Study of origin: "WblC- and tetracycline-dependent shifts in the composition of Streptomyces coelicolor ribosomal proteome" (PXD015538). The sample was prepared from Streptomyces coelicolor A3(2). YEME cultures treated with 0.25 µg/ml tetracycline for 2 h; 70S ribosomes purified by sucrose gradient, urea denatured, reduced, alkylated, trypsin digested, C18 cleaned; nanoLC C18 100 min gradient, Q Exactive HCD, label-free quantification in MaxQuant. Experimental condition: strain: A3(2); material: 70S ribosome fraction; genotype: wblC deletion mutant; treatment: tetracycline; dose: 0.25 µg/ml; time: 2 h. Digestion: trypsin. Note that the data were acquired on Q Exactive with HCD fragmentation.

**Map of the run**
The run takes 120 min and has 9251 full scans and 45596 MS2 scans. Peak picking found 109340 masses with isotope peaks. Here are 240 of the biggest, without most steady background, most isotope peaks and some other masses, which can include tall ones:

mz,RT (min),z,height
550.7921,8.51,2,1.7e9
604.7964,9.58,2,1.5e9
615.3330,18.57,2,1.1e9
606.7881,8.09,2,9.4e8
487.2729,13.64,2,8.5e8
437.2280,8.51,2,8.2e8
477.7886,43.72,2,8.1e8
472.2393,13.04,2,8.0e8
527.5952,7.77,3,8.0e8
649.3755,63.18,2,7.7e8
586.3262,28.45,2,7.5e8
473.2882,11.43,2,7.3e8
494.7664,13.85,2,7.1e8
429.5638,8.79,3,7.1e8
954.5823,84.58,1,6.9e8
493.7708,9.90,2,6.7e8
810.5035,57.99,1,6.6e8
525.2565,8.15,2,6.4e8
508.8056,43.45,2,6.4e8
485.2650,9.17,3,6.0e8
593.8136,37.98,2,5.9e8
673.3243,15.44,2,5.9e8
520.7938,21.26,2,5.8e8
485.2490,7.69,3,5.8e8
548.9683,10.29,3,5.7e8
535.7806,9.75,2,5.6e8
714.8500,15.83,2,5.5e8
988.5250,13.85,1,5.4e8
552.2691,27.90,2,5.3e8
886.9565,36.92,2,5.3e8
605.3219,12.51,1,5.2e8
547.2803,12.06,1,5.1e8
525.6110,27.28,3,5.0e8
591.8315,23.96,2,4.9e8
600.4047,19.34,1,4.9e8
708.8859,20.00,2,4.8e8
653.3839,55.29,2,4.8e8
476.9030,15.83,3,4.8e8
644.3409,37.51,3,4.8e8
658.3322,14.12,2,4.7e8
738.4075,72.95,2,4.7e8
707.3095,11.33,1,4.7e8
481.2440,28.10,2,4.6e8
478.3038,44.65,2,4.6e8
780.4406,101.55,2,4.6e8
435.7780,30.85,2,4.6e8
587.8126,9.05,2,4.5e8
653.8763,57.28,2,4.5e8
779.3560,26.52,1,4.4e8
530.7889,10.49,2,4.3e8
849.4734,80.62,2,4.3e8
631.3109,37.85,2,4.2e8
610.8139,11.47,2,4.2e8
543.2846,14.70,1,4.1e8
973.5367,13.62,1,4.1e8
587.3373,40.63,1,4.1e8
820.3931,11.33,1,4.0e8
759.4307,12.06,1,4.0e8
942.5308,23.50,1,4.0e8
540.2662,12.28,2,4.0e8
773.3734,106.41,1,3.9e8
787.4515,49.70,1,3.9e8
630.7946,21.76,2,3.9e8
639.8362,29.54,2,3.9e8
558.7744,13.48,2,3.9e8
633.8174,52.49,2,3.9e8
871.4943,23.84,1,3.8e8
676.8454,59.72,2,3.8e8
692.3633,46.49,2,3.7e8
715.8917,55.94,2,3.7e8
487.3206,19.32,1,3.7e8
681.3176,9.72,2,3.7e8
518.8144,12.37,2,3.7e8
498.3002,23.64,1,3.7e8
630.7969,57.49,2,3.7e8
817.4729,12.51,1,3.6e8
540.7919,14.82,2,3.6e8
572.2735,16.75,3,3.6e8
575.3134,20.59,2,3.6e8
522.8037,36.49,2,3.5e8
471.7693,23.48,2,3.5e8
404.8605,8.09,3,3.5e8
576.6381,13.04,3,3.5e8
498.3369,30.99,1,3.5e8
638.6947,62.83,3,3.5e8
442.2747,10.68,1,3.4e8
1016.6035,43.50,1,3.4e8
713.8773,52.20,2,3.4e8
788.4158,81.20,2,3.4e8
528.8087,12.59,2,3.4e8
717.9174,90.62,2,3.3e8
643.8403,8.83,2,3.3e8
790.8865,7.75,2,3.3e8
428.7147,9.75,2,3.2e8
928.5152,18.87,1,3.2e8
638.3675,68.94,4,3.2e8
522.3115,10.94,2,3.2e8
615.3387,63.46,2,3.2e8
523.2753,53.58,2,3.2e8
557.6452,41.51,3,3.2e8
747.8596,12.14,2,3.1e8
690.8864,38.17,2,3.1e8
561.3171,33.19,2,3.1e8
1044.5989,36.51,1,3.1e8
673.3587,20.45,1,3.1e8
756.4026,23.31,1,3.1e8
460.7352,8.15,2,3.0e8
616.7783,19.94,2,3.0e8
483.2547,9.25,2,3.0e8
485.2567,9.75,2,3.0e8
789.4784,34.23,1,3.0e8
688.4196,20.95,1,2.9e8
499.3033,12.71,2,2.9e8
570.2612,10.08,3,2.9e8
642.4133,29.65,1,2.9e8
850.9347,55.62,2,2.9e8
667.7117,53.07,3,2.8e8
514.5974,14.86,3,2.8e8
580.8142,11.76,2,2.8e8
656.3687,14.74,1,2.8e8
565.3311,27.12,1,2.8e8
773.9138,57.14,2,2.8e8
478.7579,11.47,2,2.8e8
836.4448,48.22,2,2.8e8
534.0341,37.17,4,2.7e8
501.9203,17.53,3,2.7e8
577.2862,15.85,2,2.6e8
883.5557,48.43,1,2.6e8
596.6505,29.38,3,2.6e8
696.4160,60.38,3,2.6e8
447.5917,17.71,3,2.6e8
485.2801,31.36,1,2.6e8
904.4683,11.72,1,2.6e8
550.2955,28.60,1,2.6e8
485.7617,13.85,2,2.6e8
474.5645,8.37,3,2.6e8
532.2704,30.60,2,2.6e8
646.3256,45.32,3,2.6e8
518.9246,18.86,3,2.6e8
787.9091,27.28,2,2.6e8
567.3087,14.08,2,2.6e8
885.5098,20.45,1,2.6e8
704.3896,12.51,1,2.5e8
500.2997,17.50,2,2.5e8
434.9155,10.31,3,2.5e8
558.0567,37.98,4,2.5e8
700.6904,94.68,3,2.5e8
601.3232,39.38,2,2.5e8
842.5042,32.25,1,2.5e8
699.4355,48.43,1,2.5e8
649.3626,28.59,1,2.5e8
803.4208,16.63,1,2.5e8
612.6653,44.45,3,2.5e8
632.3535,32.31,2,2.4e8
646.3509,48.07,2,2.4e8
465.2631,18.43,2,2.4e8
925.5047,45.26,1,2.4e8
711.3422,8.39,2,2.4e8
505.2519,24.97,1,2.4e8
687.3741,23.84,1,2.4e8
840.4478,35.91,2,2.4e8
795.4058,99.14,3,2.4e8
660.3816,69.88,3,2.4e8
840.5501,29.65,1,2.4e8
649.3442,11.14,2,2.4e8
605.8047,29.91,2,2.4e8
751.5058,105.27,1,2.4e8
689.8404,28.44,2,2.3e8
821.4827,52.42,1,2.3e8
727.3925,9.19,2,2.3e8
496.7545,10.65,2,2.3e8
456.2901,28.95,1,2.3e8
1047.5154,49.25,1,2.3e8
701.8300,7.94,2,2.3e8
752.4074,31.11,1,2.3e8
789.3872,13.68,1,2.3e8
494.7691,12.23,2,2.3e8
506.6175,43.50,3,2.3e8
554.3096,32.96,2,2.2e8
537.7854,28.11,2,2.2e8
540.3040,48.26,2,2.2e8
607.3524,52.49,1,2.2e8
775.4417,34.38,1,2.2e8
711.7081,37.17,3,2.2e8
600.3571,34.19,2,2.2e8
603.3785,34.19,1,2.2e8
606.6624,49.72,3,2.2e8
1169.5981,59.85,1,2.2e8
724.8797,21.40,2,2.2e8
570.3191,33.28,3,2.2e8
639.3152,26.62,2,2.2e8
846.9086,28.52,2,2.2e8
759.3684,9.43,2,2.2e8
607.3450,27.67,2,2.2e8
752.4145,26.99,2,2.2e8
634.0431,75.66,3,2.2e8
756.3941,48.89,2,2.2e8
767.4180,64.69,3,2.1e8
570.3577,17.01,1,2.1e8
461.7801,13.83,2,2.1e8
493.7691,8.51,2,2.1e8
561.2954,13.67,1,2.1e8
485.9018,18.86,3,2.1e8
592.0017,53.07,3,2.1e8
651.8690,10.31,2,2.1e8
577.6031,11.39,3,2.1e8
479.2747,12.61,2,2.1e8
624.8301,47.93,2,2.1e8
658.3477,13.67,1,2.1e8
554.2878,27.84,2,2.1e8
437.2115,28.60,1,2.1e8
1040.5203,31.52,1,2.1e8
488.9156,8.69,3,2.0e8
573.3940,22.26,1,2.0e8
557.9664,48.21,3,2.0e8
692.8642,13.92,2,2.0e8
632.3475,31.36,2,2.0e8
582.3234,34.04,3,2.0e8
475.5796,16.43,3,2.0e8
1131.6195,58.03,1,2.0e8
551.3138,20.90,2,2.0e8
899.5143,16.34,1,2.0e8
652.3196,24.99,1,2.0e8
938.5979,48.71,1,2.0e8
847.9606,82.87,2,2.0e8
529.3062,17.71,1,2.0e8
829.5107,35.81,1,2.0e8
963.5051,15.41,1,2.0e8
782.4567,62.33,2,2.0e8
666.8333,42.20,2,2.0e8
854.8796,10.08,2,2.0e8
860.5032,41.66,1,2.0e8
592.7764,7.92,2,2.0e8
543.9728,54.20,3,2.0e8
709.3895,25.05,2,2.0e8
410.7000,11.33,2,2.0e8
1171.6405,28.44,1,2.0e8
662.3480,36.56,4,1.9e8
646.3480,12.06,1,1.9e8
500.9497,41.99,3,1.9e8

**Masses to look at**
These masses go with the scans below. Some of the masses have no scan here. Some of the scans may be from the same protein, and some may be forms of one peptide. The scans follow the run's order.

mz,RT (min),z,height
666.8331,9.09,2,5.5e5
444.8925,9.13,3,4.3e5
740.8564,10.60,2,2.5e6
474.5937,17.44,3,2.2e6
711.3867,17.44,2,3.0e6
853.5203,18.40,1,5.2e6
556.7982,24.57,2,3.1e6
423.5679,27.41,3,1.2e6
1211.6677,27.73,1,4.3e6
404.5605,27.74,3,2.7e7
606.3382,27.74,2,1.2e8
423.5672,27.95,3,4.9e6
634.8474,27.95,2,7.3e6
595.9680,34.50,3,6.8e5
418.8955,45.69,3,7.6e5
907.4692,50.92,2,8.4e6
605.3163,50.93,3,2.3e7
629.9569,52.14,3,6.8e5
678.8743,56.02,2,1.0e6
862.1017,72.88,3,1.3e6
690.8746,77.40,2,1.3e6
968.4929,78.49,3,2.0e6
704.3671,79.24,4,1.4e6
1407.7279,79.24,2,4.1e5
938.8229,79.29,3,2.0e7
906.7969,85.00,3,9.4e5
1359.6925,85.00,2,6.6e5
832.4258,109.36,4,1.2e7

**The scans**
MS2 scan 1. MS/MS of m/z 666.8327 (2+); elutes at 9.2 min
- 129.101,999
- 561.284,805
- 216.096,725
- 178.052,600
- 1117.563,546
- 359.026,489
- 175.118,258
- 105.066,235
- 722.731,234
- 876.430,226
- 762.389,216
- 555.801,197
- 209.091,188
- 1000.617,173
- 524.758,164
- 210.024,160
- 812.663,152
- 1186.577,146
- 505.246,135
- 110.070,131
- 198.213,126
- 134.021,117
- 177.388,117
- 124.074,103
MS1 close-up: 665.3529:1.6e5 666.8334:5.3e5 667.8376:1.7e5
Marked peaks:
175.118	y1
216.096	b2
505.246	y4
762.389	y6
876.430	y7
1117.563	y9
Possible sequences:
1. SQLQNKEQAMR (very high, 99%)

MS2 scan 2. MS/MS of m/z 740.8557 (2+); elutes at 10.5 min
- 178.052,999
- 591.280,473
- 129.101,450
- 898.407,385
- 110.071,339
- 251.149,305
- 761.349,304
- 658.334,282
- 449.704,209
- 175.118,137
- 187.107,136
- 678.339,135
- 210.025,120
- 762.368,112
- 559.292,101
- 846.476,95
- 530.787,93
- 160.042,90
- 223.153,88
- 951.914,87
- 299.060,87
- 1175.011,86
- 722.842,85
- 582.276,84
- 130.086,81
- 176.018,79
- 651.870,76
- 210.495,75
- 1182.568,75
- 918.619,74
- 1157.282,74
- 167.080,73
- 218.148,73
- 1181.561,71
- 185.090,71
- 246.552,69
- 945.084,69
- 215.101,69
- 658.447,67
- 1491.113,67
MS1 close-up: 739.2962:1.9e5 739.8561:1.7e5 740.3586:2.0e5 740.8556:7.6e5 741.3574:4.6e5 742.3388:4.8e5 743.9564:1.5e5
Marked peaks:
110.071	imm. H
175.118	y1
449.704	y8^2+
559.292	y5
582.276	y11-18^2+
591.280	y11^2+
761.349	y7
898.407	y8
1181.561	y11
1182.568	y11 13C
Possible sequences:
1. LADPSVHSDQANAR (high, 90%)

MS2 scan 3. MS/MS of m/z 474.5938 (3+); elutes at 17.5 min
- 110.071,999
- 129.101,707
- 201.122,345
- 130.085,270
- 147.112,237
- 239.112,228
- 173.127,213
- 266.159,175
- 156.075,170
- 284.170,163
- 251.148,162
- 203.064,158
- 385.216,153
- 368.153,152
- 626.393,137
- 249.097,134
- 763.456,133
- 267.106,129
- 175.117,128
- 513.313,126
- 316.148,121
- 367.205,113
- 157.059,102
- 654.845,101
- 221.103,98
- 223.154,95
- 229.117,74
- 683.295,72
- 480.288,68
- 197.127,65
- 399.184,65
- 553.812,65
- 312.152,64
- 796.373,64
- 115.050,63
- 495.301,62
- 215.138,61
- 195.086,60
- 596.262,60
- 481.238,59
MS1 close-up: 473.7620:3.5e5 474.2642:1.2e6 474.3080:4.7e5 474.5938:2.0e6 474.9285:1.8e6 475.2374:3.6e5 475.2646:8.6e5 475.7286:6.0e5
Marked peaks:
110.071	imm. H
129.101	y1-18
130.085	y1-17
147.112	y1
173.127	a2
197.127	int LT-18
201.122	b2
203.064	int SD
215.138	int LT
221.103	int TH-18
223.154	int HL-28
229.117	int DL
239.112	int TH
249.097	int EH-18
251.148	int HL
266.159	y2-18
267.106	int EH
284.170	y2
316.148	b3
367.205	y3-18
368.153	int TEH
385.216	y3
480.288	int HLKT
481.238	int LTEH
495.301	y4-18
513.313	y4
553.812	y9^2+
626.393	y5
654.845	y11^2+
763.456	y6
796.373	b7
Possible sequences:
1. ISDLTEHLKTHK (very high, 99%)

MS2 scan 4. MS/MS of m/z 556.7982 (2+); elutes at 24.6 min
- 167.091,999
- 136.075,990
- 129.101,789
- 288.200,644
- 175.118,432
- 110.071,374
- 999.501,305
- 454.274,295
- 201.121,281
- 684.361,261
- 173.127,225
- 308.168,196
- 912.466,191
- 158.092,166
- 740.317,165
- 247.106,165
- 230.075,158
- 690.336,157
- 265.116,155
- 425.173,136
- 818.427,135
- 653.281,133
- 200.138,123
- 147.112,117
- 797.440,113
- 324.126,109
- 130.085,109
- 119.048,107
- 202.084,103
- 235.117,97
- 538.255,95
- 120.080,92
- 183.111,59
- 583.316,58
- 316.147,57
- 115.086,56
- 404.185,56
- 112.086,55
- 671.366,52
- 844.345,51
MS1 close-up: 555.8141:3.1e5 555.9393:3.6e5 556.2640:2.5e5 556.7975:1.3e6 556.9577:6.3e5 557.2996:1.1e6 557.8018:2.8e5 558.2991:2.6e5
Against scan 3, this peptide measures about 309.18 Da lighter. Shared peaks include that scan's b2, b3 and y1. Moved by the same mass: that scan's y6 to 454.274 (y3 here).
Marked peaks:
110.071	imm. H
129.101	y1-18
130.085	y1-17
147.112	y1
173.127	a2
183.111	b2-18
201.121	b2
316.147	b3
425.173	int TEH[+57.0215]
454.274	y3
538.255	int LTEH[+57.0215]
583.316	y4
684.361	y5
797.440	y6
912.466	y7
999.501	y8
Possible sequences:
1. ISDLTEH[+57.0215]LK (moderate, 75%)

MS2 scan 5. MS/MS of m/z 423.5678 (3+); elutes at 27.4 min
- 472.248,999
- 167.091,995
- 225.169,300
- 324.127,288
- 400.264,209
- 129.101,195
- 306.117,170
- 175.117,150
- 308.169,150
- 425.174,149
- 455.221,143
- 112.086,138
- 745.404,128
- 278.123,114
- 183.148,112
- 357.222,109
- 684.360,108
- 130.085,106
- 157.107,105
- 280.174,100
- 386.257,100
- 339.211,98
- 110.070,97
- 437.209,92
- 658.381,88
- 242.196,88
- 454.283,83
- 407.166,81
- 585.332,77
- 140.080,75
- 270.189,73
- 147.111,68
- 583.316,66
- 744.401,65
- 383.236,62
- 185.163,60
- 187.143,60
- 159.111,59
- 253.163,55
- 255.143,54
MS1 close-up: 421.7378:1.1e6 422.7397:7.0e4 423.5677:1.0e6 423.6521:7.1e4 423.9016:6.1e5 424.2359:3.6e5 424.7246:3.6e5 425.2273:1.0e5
Marked peaks:
110.070	imm. H
112.086	imm. R-17
129.101	y1-18
130.085	y1-17
147.111	y1
242.196	a2
253.163	b2-17
270.189	b2
339.211	b3-18
357.222	b3
407.166	int TEH[+57.0215]-18
425.174	int TEH[+57.0215]
437.209	int EH[+57.0215]L
455.221	b4-17
472.248	b4
583.316	y4
585.332	b5
684.360	y5
Possible sequences:
1. RISDLTEH[+57.0215]LK (moderate, 70%)

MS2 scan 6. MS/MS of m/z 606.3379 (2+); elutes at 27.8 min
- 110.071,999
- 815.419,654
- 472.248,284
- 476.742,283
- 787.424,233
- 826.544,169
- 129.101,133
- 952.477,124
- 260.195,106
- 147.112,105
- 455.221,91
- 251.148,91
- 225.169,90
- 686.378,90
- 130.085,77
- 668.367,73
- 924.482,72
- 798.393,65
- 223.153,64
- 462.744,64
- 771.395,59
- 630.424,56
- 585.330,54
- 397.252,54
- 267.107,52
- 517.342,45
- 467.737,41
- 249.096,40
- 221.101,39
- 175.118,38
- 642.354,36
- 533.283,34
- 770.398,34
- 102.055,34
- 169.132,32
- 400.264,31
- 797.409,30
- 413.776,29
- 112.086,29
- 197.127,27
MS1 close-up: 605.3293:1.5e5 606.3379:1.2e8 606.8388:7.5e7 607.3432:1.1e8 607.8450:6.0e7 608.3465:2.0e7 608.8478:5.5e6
Marked peaks:
102.055	imm. E
110.071	imm. H
112.086	imm. R-17
129.101	y1-18
130.085	y1-17
147.112	y1
223.153	int HL-28
249.096	int EH-18
251.148	int HL
260.195	y2
267.107	int EH
397.252	y3
455.221	b4-17
462.744	y8-18^2+
467.737	b8-18^2+
472.248	b4
476.742	b8^2+
533.283	b9^2+
585.330	b5
668.367	b6-18
686.378	b6
787.424	a7
797.409	b7-18
798.393	b7-17
815.419	b7
924.482	a8
952.477	b8
Possible sequences:
1. RISDLTEHLK (very high, 99%)

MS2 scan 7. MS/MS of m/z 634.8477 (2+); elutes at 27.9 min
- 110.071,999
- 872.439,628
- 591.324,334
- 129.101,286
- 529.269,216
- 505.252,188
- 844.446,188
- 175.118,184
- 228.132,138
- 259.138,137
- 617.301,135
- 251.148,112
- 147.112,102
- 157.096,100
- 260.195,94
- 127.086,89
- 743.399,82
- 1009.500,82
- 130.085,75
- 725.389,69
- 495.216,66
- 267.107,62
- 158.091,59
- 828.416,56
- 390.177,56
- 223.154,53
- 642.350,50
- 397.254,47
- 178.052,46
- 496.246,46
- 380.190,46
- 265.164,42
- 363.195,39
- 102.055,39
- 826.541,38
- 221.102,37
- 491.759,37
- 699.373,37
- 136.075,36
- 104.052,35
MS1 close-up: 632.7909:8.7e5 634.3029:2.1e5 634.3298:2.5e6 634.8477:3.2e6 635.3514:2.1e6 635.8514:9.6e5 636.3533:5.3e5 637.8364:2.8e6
Compared with scan 6, this peptide measures about 57.02 Da heavier. Shared peaks include scan 6's y1, y2 and y3. Shifted by that mass: that scan's b4 to 529.269, b5 to 642.350, b6 to 743.399, b7 to 872.439, b8 to 1009.500.
Marked peaks:
102.055	imm. E
110.071	imm. H
129.101	y1-18
130.085	y1-17
147.112	y1
223.154	int HL-28
251.148	int HL
260.195	y2
267.107	int EH
363.195	b6-18^2+
380.190	int EHL
397.254	y3
496.246	b8-18^2+
505.252	b8^2+
529.269	b4
642.350	b5
725.389	b6-18
743.399	b6
844.446	a7
872.439	b7
1009.500	b8
Possible sequences:
1. [+57.0215]-RISDLTEHLK (low, 50%)
2. RISD[+57.0215]LTEHLK (very low, 10%)
The doubt is over which residue is modified.

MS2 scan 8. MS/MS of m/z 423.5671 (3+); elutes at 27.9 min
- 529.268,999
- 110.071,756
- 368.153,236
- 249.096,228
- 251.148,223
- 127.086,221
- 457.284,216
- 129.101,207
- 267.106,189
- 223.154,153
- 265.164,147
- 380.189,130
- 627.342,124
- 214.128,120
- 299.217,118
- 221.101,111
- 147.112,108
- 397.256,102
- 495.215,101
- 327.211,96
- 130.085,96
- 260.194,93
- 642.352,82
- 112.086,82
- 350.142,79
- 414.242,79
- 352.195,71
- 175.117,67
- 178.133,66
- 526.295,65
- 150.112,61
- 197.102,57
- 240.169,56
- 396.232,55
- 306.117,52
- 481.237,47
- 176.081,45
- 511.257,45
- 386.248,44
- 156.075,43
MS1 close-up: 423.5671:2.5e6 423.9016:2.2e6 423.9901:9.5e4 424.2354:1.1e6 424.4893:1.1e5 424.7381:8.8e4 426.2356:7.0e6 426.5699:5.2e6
Relative to scan 6, the neutral mass is about 57.02 Da heavier. The peaks in common include scan 6's y1, y2 and y3. Shifted by that mass: that scan's b4 to 529.268, b5 to 642.352.
Marked peaks:
110.071	imm. H
112.086	imm. R-17
129.101	y1-18
130.085	y1-17
147.112	y1
214.128	b1
223.154	int HL-28
249.096	int EH-18
251.148	int HL
260.194	y2
267.106	int EH
299.217	a2
327.211	b2
350.142	int TEH-18
368.153	int TEH
380.189	int EHL
386.248	a3
396.232	b3-18
397.256	y3
414.242	b3
481.237	int LTEH
511.257	b4-18
526.295	y4
529.268	b4
627.342	y5
642.352	b5
Possible sequences:
1. [+57.0215]-RISDLTEHLK (high, 90%)

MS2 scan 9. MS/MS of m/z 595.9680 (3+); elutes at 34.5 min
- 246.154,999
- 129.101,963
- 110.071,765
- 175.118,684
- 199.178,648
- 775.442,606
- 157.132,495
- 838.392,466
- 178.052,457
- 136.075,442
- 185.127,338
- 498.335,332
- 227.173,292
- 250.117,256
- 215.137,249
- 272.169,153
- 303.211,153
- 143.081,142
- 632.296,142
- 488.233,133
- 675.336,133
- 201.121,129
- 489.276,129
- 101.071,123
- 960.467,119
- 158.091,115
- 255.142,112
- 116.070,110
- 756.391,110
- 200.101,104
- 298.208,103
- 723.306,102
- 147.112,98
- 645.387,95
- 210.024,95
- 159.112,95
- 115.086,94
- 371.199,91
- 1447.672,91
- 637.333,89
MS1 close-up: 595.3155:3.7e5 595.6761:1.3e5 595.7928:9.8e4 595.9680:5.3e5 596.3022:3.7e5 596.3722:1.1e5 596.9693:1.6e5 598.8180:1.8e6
Marked peaks:
101.071	imm. Q
158.091	y1-17
175.118	y1
199.178	a2
227.173	b2
246.154	y2
298.208	b3
632.296	y6
960.467	y9
Possible sequences:
1. LLAAAQEEAEKEAADAR (high, 90%)

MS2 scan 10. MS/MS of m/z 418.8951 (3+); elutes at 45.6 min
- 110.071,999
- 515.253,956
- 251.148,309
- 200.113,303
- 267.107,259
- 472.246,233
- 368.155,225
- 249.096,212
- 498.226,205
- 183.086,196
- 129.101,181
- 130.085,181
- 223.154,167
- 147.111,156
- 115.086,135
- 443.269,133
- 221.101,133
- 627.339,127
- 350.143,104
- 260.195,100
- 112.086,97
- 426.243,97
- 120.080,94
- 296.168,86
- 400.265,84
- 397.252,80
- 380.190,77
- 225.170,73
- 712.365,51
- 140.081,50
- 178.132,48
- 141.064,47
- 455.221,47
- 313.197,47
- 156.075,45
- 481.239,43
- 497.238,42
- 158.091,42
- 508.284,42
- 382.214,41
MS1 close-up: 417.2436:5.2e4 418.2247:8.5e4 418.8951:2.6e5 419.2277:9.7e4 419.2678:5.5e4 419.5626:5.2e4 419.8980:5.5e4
Against scan 8, this peptide measures about 14.02 Da lighter. The peaks in common include that scan's y1, y2, y3 and y5. Moved by the same mass: that scan's b1 to 200.113, b2 to 313.197, b4 to 515.253.
Marked peaks:
110.071	imm. H
112.086	imm. R-17
129.101	y1-18
130.085	y1-17
147.111	y1
200.113	b1
223.154	int HL-28
249.096	int EH-18
251.148	int HL
260.195	y2
267.107	int EH
296.168	b2-17
313.197	b2
350.143	int TEH-18
368.155	int TEH
380.190	int EHL
382.214	b3-18
397.252	y3
481.239	int LTEH
497.238	b4-18
498.226	b4-17
508.284	y4-18
515.253	b4
627.339	y5
Possible sequences:
1. [+43.0058]-RISDLTEHLK (high, 90%)

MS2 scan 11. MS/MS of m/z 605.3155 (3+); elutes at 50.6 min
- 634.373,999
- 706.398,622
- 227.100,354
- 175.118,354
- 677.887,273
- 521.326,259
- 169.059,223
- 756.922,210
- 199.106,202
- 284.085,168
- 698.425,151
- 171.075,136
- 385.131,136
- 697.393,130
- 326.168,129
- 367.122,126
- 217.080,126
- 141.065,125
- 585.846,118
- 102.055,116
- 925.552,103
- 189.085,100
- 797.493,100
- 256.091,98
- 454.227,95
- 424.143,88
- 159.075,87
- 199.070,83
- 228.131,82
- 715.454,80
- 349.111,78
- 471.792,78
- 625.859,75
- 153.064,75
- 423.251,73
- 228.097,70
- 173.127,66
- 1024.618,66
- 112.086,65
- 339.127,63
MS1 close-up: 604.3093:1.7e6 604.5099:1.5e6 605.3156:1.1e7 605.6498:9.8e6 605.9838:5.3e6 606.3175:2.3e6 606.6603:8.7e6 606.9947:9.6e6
Marked peaks:
102.055	a1
112.086	imm. R-17
159.075	a2
169.059	b2-18
175.118	y1
189.085	int DT-28
199.070	int DT-18
199.106	int PE-28
217.080	int DT
227.100	int PE
228.131	int VQ
284.085	b3-18
326.168	int PEV
385.131	b4-18
454.227	int PEVQ
471.792	y8^2+
521.326	y9^2+
585.846	y10^2+
625.859	y11-17^2+
634.373	y11^2+
677.887	y12^2+
697.393	y13-18^2+
698.425	y6-17
706.398	y13^2+
715.454	y6
756.922	y14^2+
797.493	y7-17
925.552	y8-17
1024.618	y9-17
Possible sequences:
1. EGDTGSPEVQVALLSRR (very high, 99%)

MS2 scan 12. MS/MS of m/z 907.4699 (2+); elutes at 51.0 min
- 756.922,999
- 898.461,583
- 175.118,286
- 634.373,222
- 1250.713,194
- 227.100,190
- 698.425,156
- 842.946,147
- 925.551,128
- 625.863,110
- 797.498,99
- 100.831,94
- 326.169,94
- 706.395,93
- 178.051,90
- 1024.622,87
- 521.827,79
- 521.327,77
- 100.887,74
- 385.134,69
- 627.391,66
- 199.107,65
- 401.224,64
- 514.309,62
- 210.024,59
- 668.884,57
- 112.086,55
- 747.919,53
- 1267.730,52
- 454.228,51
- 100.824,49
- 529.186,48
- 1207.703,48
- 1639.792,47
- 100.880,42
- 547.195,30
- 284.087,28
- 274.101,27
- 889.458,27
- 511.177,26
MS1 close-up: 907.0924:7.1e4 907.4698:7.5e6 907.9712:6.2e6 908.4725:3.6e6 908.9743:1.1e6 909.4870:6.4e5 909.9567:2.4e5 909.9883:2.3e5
The same neutral mass as scan 11, in a different charge state and at about the same time. Recurring here: scan 11's y1, y9^2+, y11^2+, y13^2+ and y14^2+.
Marked peaks:
112.086	imm. R-17
175.118	y1
199.107	int PE-28
227.100	int PE
274.101	a3
284.087	b3-18
326.169	int PEV
385.134	b4-18
401.224	y3-17
454.228	int PEVQ
514.309	y4-17
521.327	y9^2+
521.827	y9^2+ 13C
529.186	b6-18
547.195	b6
625.863	y11-17^2+
627.391	y5-17
634.373	y11^2+
668.884	y12-18^2+
698.425	y6-17
706.395	y13^2+
747.919	y14-18^2+
756.922	y14^2+
797.498	y7-17
842.946	y16^2+
898.461	precursor-18^2+
925.551	y8-17
1024.622	y9-17
1250.713	y11-17
1267.730	y11
Possible sequences:
1. EGDTGSPEVQVALLSRR (high, 90%)

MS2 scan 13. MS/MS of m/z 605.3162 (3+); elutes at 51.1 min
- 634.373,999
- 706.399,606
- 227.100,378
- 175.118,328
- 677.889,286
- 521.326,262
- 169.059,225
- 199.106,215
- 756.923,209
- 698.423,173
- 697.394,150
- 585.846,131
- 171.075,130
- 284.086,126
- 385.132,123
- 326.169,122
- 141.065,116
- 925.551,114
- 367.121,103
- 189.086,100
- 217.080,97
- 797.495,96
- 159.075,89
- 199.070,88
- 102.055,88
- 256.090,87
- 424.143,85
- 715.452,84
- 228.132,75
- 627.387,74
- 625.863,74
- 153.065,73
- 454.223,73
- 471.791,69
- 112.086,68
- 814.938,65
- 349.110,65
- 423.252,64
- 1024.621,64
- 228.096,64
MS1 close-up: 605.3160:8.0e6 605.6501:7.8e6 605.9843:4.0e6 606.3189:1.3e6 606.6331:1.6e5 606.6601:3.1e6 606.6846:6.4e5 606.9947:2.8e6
Same neutral mass as scan 12, in a different charge state and at about the same time. Recurring here: that scan's y1, y9^2+, y11^2+, y13^2+ and y14^2+.
Marked peaks:
102.055	a1
112.086	imm. R-17
159.075	a2
169.059	b2-18
175.118	y1
189.086	int DT-28
199.070	int DT-18
199.106	int PE-28
217.080	int DT
227.100	int PE
228.132	int VQ
284.086	b3-18
326.169	int PEV
385.132	b4-18
454.223	int PEVQ
471.791	y8^2+
521.326	y9^2+
585.846	y10^2+
625.863	y11-17^2+
627.387	y5-17
634.373	y11^2+
677.889	y12^2+
697.394	y13-18^2+
698.423	y6-17
706.399	y13^2+
715.452	y6
756.923	y14^2+
797.495	y7-17
925.551	y8-17
1024.621	y9-17
Possible sequences:
1. EGDTGSPEVQVALLSRR (very high, 99%)

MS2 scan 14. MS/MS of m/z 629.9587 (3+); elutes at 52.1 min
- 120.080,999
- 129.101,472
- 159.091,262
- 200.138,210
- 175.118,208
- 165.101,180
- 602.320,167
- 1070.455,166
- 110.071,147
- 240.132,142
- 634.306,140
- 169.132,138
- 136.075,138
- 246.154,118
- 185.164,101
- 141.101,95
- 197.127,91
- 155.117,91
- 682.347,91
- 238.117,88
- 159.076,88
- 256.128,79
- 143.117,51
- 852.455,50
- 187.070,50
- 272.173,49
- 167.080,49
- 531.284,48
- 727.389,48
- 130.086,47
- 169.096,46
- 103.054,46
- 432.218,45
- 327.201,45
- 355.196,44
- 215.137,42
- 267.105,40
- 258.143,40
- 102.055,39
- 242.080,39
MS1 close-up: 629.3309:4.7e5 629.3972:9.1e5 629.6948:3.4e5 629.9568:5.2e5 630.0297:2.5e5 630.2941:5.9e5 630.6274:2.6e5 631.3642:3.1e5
Marked peaks:
102.055	imm. E
120.080	imm. F
136.075	imm. Y
159.091	imm. W
175.118	y1
634.306	y5
1070.455	y9
Possible sequences:
1. FQDAVEKGTYDAWAMR (low, 60%)

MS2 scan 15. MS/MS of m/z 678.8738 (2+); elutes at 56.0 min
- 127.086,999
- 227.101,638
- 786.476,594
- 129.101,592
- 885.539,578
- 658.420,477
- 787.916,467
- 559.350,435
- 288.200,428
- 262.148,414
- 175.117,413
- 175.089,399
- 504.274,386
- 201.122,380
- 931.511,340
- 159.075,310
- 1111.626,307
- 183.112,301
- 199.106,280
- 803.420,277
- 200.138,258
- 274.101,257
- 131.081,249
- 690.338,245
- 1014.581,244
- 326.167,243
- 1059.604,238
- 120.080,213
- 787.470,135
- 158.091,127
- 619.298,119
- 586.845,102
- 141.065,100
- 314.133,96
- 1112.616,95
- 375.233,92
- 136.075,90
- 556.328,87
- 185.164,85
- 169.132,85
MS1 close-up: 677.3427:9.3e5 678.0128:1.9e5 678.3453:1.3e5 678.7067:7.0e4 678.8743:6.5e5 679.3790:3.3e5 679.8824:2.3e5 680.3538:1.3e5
Marked peaks:
131.081	a2
141.065	b2-18
158.091	y1-17
159.075	b2
175.117	y1
262.148	y2
314.133	int SPE
326.167	int PEV
375.233	y3
556.328	y10^2+
559.350	y5
658.420	y6
786.476	y7
885.539	y8
1014.581	y9
1111.626	y10
Possible sequences:
1. TGSPEVQVALLSR (very high, 99%)

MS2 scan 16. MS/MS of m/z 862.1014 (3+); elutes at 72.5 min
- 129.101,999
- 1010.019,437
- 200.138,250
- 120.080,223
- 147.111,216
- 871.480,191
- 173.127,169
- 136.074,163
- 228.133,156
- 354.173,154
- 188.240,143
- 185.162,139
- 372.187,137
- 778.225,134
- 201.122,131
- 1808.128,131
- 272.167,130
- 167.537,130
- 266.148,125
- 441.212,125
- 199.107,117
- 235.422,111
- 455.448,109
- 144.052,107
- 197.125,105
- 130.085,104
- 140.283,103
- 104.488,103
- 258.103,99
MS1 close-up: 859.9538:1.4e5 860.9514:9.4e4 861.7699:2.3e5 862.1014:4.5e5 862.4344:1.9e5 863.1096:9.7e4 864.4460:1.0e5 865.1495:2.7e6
Marked peaks: no ion series assigned
Possible sequences: no confident match

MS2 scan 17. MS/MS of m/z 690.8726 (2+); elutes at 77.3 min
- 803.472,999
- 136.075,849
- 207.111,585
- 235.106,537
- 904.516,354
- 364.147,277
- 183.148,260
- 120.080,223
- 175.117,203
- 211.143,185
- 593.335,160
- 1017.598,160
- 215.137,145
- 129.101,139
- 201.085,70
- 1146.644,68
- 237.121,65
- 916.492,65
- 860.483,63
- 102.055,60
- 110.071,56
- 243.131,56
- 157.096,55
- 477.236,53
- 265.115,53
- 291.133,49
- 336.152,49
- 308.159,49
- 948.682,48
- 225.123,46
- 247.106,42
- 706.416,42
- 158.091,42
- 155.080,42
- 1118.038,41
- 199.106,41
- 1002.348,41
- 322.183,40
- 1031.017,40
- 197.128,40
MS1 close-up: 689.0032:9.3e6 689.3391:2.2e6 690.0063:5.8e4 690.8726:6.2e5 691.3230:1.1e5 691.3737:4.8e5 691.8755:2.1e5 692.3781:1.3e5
Marked peaks:
102.055	imm. E
120.080	imm. F
136.075	imm. Y
158.091	y1-17
175.117	y1
183.148	int PI-28
197.128	int LT-18
199.106	int TP
201.085	int AE
207.111	a2
211.143	int PI
215.137	int LT
225.123	int EL-18
235.106	b2
243.131	int EL
322.183	y2
336.152	a3
364.147	b3
477.236	b4
593.335	y5
706.416	y6
803.472	y7
904.516	y8
1017.598	y9
1146.644	y10
Possible sequences:
1. YAELTPIVATFR (high, 90%)

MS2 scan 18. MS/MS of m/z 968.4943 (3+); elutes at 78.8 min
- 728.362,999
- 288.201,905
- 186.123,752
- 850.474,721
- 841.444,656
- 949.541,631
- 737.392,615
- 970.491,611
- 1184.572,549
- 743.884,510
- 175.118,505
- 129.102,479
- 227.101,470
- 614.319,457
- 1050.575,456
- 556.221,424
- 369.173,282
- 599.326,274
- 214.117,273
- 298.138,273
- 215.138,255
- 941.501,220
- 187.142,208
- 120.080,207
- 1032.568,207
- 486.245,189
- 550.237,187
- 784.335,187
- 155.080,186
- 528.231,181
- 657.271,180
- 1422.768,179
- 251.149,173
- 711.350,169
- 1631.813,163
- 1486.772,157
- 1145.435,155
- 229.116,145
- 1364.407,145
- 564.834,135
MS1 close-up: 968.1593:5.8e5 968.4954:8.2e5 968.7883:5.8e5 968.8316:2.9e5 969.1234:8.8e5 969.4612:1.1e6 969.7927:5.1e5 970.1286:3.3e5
Marked peaks:
175.118	y1
227.101	int PE
229.116	int ID
251.149	b2
288.201	y2
298.138	int PEA
556.221	int PEAEE
614.319	y5
728.362	y6
737.392	b8
841.444	y7
850.474	b9
949.541	b10
970.491	y8
1032.568	b11-18
1050.575	b11
1184.572	y10
Possible sequences:
1. IHTSAAGVLVTPEAEEIDVEINPNDLR isolated at M+1 (high, 90%)

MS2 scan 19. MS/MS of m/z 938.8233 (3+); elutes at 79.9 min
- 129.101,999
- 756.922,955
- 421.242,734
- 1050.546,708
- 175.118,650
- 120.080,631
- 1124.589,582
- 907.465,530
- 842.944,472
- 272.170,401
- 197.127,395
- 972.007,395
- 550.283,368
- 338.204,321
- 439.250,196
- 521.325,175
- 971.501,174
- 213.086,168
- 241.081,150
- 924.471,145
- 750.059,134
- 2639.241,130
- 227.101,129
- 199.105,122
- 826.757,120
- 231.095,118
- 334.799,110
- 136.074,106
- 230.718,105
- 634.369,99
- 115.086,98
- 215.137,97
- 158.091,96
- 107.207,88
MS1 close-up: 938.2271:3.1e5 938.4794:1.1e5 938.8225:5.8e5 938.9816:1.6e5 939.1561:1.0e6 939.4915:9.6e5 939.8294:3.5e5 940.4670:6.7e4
Relative to scan 13, the neutral mass is about 1000.52 Da heavier. Recurring here: that scan's y1, y9^2+, y11^2+ and y14^2+.
Marked peaks:
120.080	imm. F
158.091	y1-17
175.118	y1
197.127	a2
199.105	int PE-28
213.086	int TE-18
215.137	int IT
227.101	int PE
231.095	int TE
338.204	b3
421.242	b4-18
439.250	b4
521.325	y9^2+
550.283	b5-18
634.369	y11^2+
756.922	y14^2+
842.944	y16^2+
907.465	y17^2+
1050.546	y20^2+
Possible sequences:
1. [-17.0265]-QIITEFGTKEGDTGSPEVQVALLSRR (high, 90%)

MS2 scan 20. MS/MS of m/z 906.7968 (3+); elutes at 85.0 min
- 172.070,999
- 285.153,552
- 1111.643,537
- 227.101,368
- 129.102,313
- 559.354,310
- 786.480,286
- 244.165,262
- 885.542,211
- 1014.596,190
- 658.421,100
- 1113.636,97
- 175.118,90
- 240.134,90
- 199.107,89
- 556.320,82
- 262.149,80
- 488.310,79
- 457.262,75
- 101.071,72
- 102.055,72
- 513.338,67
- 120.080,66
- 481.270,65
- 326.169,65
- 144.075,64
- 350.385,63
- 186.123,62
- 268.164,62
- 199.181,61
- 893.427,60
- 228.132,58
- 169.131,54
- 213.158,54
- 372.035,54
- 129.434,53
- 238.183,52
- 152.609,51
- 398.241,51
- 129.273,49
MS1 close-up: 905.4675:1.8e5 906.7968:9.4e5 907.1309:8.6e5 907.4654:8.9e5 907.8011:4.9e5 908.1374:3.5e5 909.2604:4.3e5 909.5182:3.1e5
Compared with scan 15, the neutral mass is about 1361.64 Da heavier. Shared peaks include that scan's y2, y5, y6, y7, y8, y9, y10 and y10^2+.
Marked peaks:
101.071	imm. Q
102.055	imm. E
120.080	imm. F
144.075	a1
172.070	b1
175.118	y1
199.107	int PE-28
227.101	int PE
228.132	int VQ
262.149	y2
285.153	b2
326.169	int PEV
398.241	b3
457.262	int IITE
481.270	b4-18
488.310	y4
556.320	y10^2+
559.354	y5
658.421	y6
786.480	y7
885.542	y8
1014.596	y9
1111.643	y10
Possible sequences:
1. [+43.0058]-QIITEFGTKEGDTGSPEVQVALLSR (high, 90%)

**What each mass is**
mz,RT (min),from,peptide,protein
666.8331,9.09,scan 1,SQLQNKEQAMR,prfA
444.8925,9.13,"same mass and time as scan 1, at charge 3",SQLQNKEQAMR,prfA
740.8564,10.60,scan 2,LADPSVHSDQANAR,prfA
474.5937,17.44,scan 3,ISDLTEHLKTHK,rpsO
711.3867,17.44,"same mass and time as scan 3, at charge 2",ISDLTEHLKTHK,rpsO
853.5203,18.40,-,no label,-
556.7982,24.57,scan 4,ISDLTEH[+57.0215]LK (uncertain),"rpsO, if the peptide is right"
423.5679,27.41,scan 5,RISDLTEH[+57.0215]LK (uncertain),"rpsO, if the peptide is right"
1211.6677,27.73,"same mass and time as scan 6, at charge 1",RISDLTEHLK,rpsO
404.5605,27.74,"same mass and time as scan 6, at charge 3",RISDLTEHLK,rpsO
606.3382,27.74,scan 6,RISDLTEHLK,rpsO
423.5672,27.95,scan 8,[+57.0215]-RISDLTEHLK,rpsO
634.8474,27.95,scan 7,[+57.0215]-RISDLTEHLK (uncertain),"rpsO, if the peptide is right"
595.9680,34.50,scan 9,LLAAAQEEAEKEAADAR,prfA
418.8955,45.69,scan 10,[+43.0058]-RISDLTEHLK,rpsO
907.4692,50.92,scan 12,EGDTGSPEVQVALLSRR,rpsO
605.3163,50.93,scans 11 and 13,EGDTGSPEVQVALLSRR,rpsO
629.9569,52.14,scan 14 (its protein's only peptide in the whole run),FQDAVEKGTYDAWAMR (uncertain),"Membrane protein (Q9S2S3), if the peptide is right (rests on one peptide)"
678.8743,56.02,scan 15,TGSPEVQVALLSR,rpsO
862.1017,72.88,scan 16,no label,-
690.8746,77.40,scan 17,YAELTPIVATFR,prfA
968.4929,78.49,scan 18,IHTSAAGVLVTPEAEEIDVEINPNDLR isolated at M+1,prfA
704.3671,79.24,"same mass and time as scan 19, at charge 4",[-17.0265]-QIITEFGTKEGDTGSPEVQVALLSRR,rpsO
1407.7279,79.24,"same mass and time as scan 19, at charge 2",[-17.0265]-QIITEFGTKEGDTGSPEVQVALLSRR,rpsO
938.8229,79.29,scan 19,[-17.0265]-QIITEFGTKEGDTGSPEVQVALLSRR,rpsO
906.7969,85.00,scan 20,[+43.0058]-QIITEFGTKEGDTGSPEVQVALLSR,rpsO
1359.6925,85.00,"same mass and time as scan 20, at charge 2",[+43.0058]-QIITEFGTKEGDTGSPEVQVALLSR,rpsO
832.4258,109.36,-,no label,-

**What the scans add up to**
- Scans 1, 2, 9, 17 and 18: 5 peptides of Peptide chain release factor 1 (prfA, Q9K4E4). These scans cover residues 19-32, 38-49, 199-225, 264-274 and 280-296 of its 358 residues.
- Scans 3, 6, 8, 10, 11, 12, 13, 15, 19 and 20: 6 peptides of Small ribosomal subunit protein uS15 (rpsO, O86655). These scans cover residues 10-47 of its 95 residues. Scans 4, 5 and 7 may belong here too.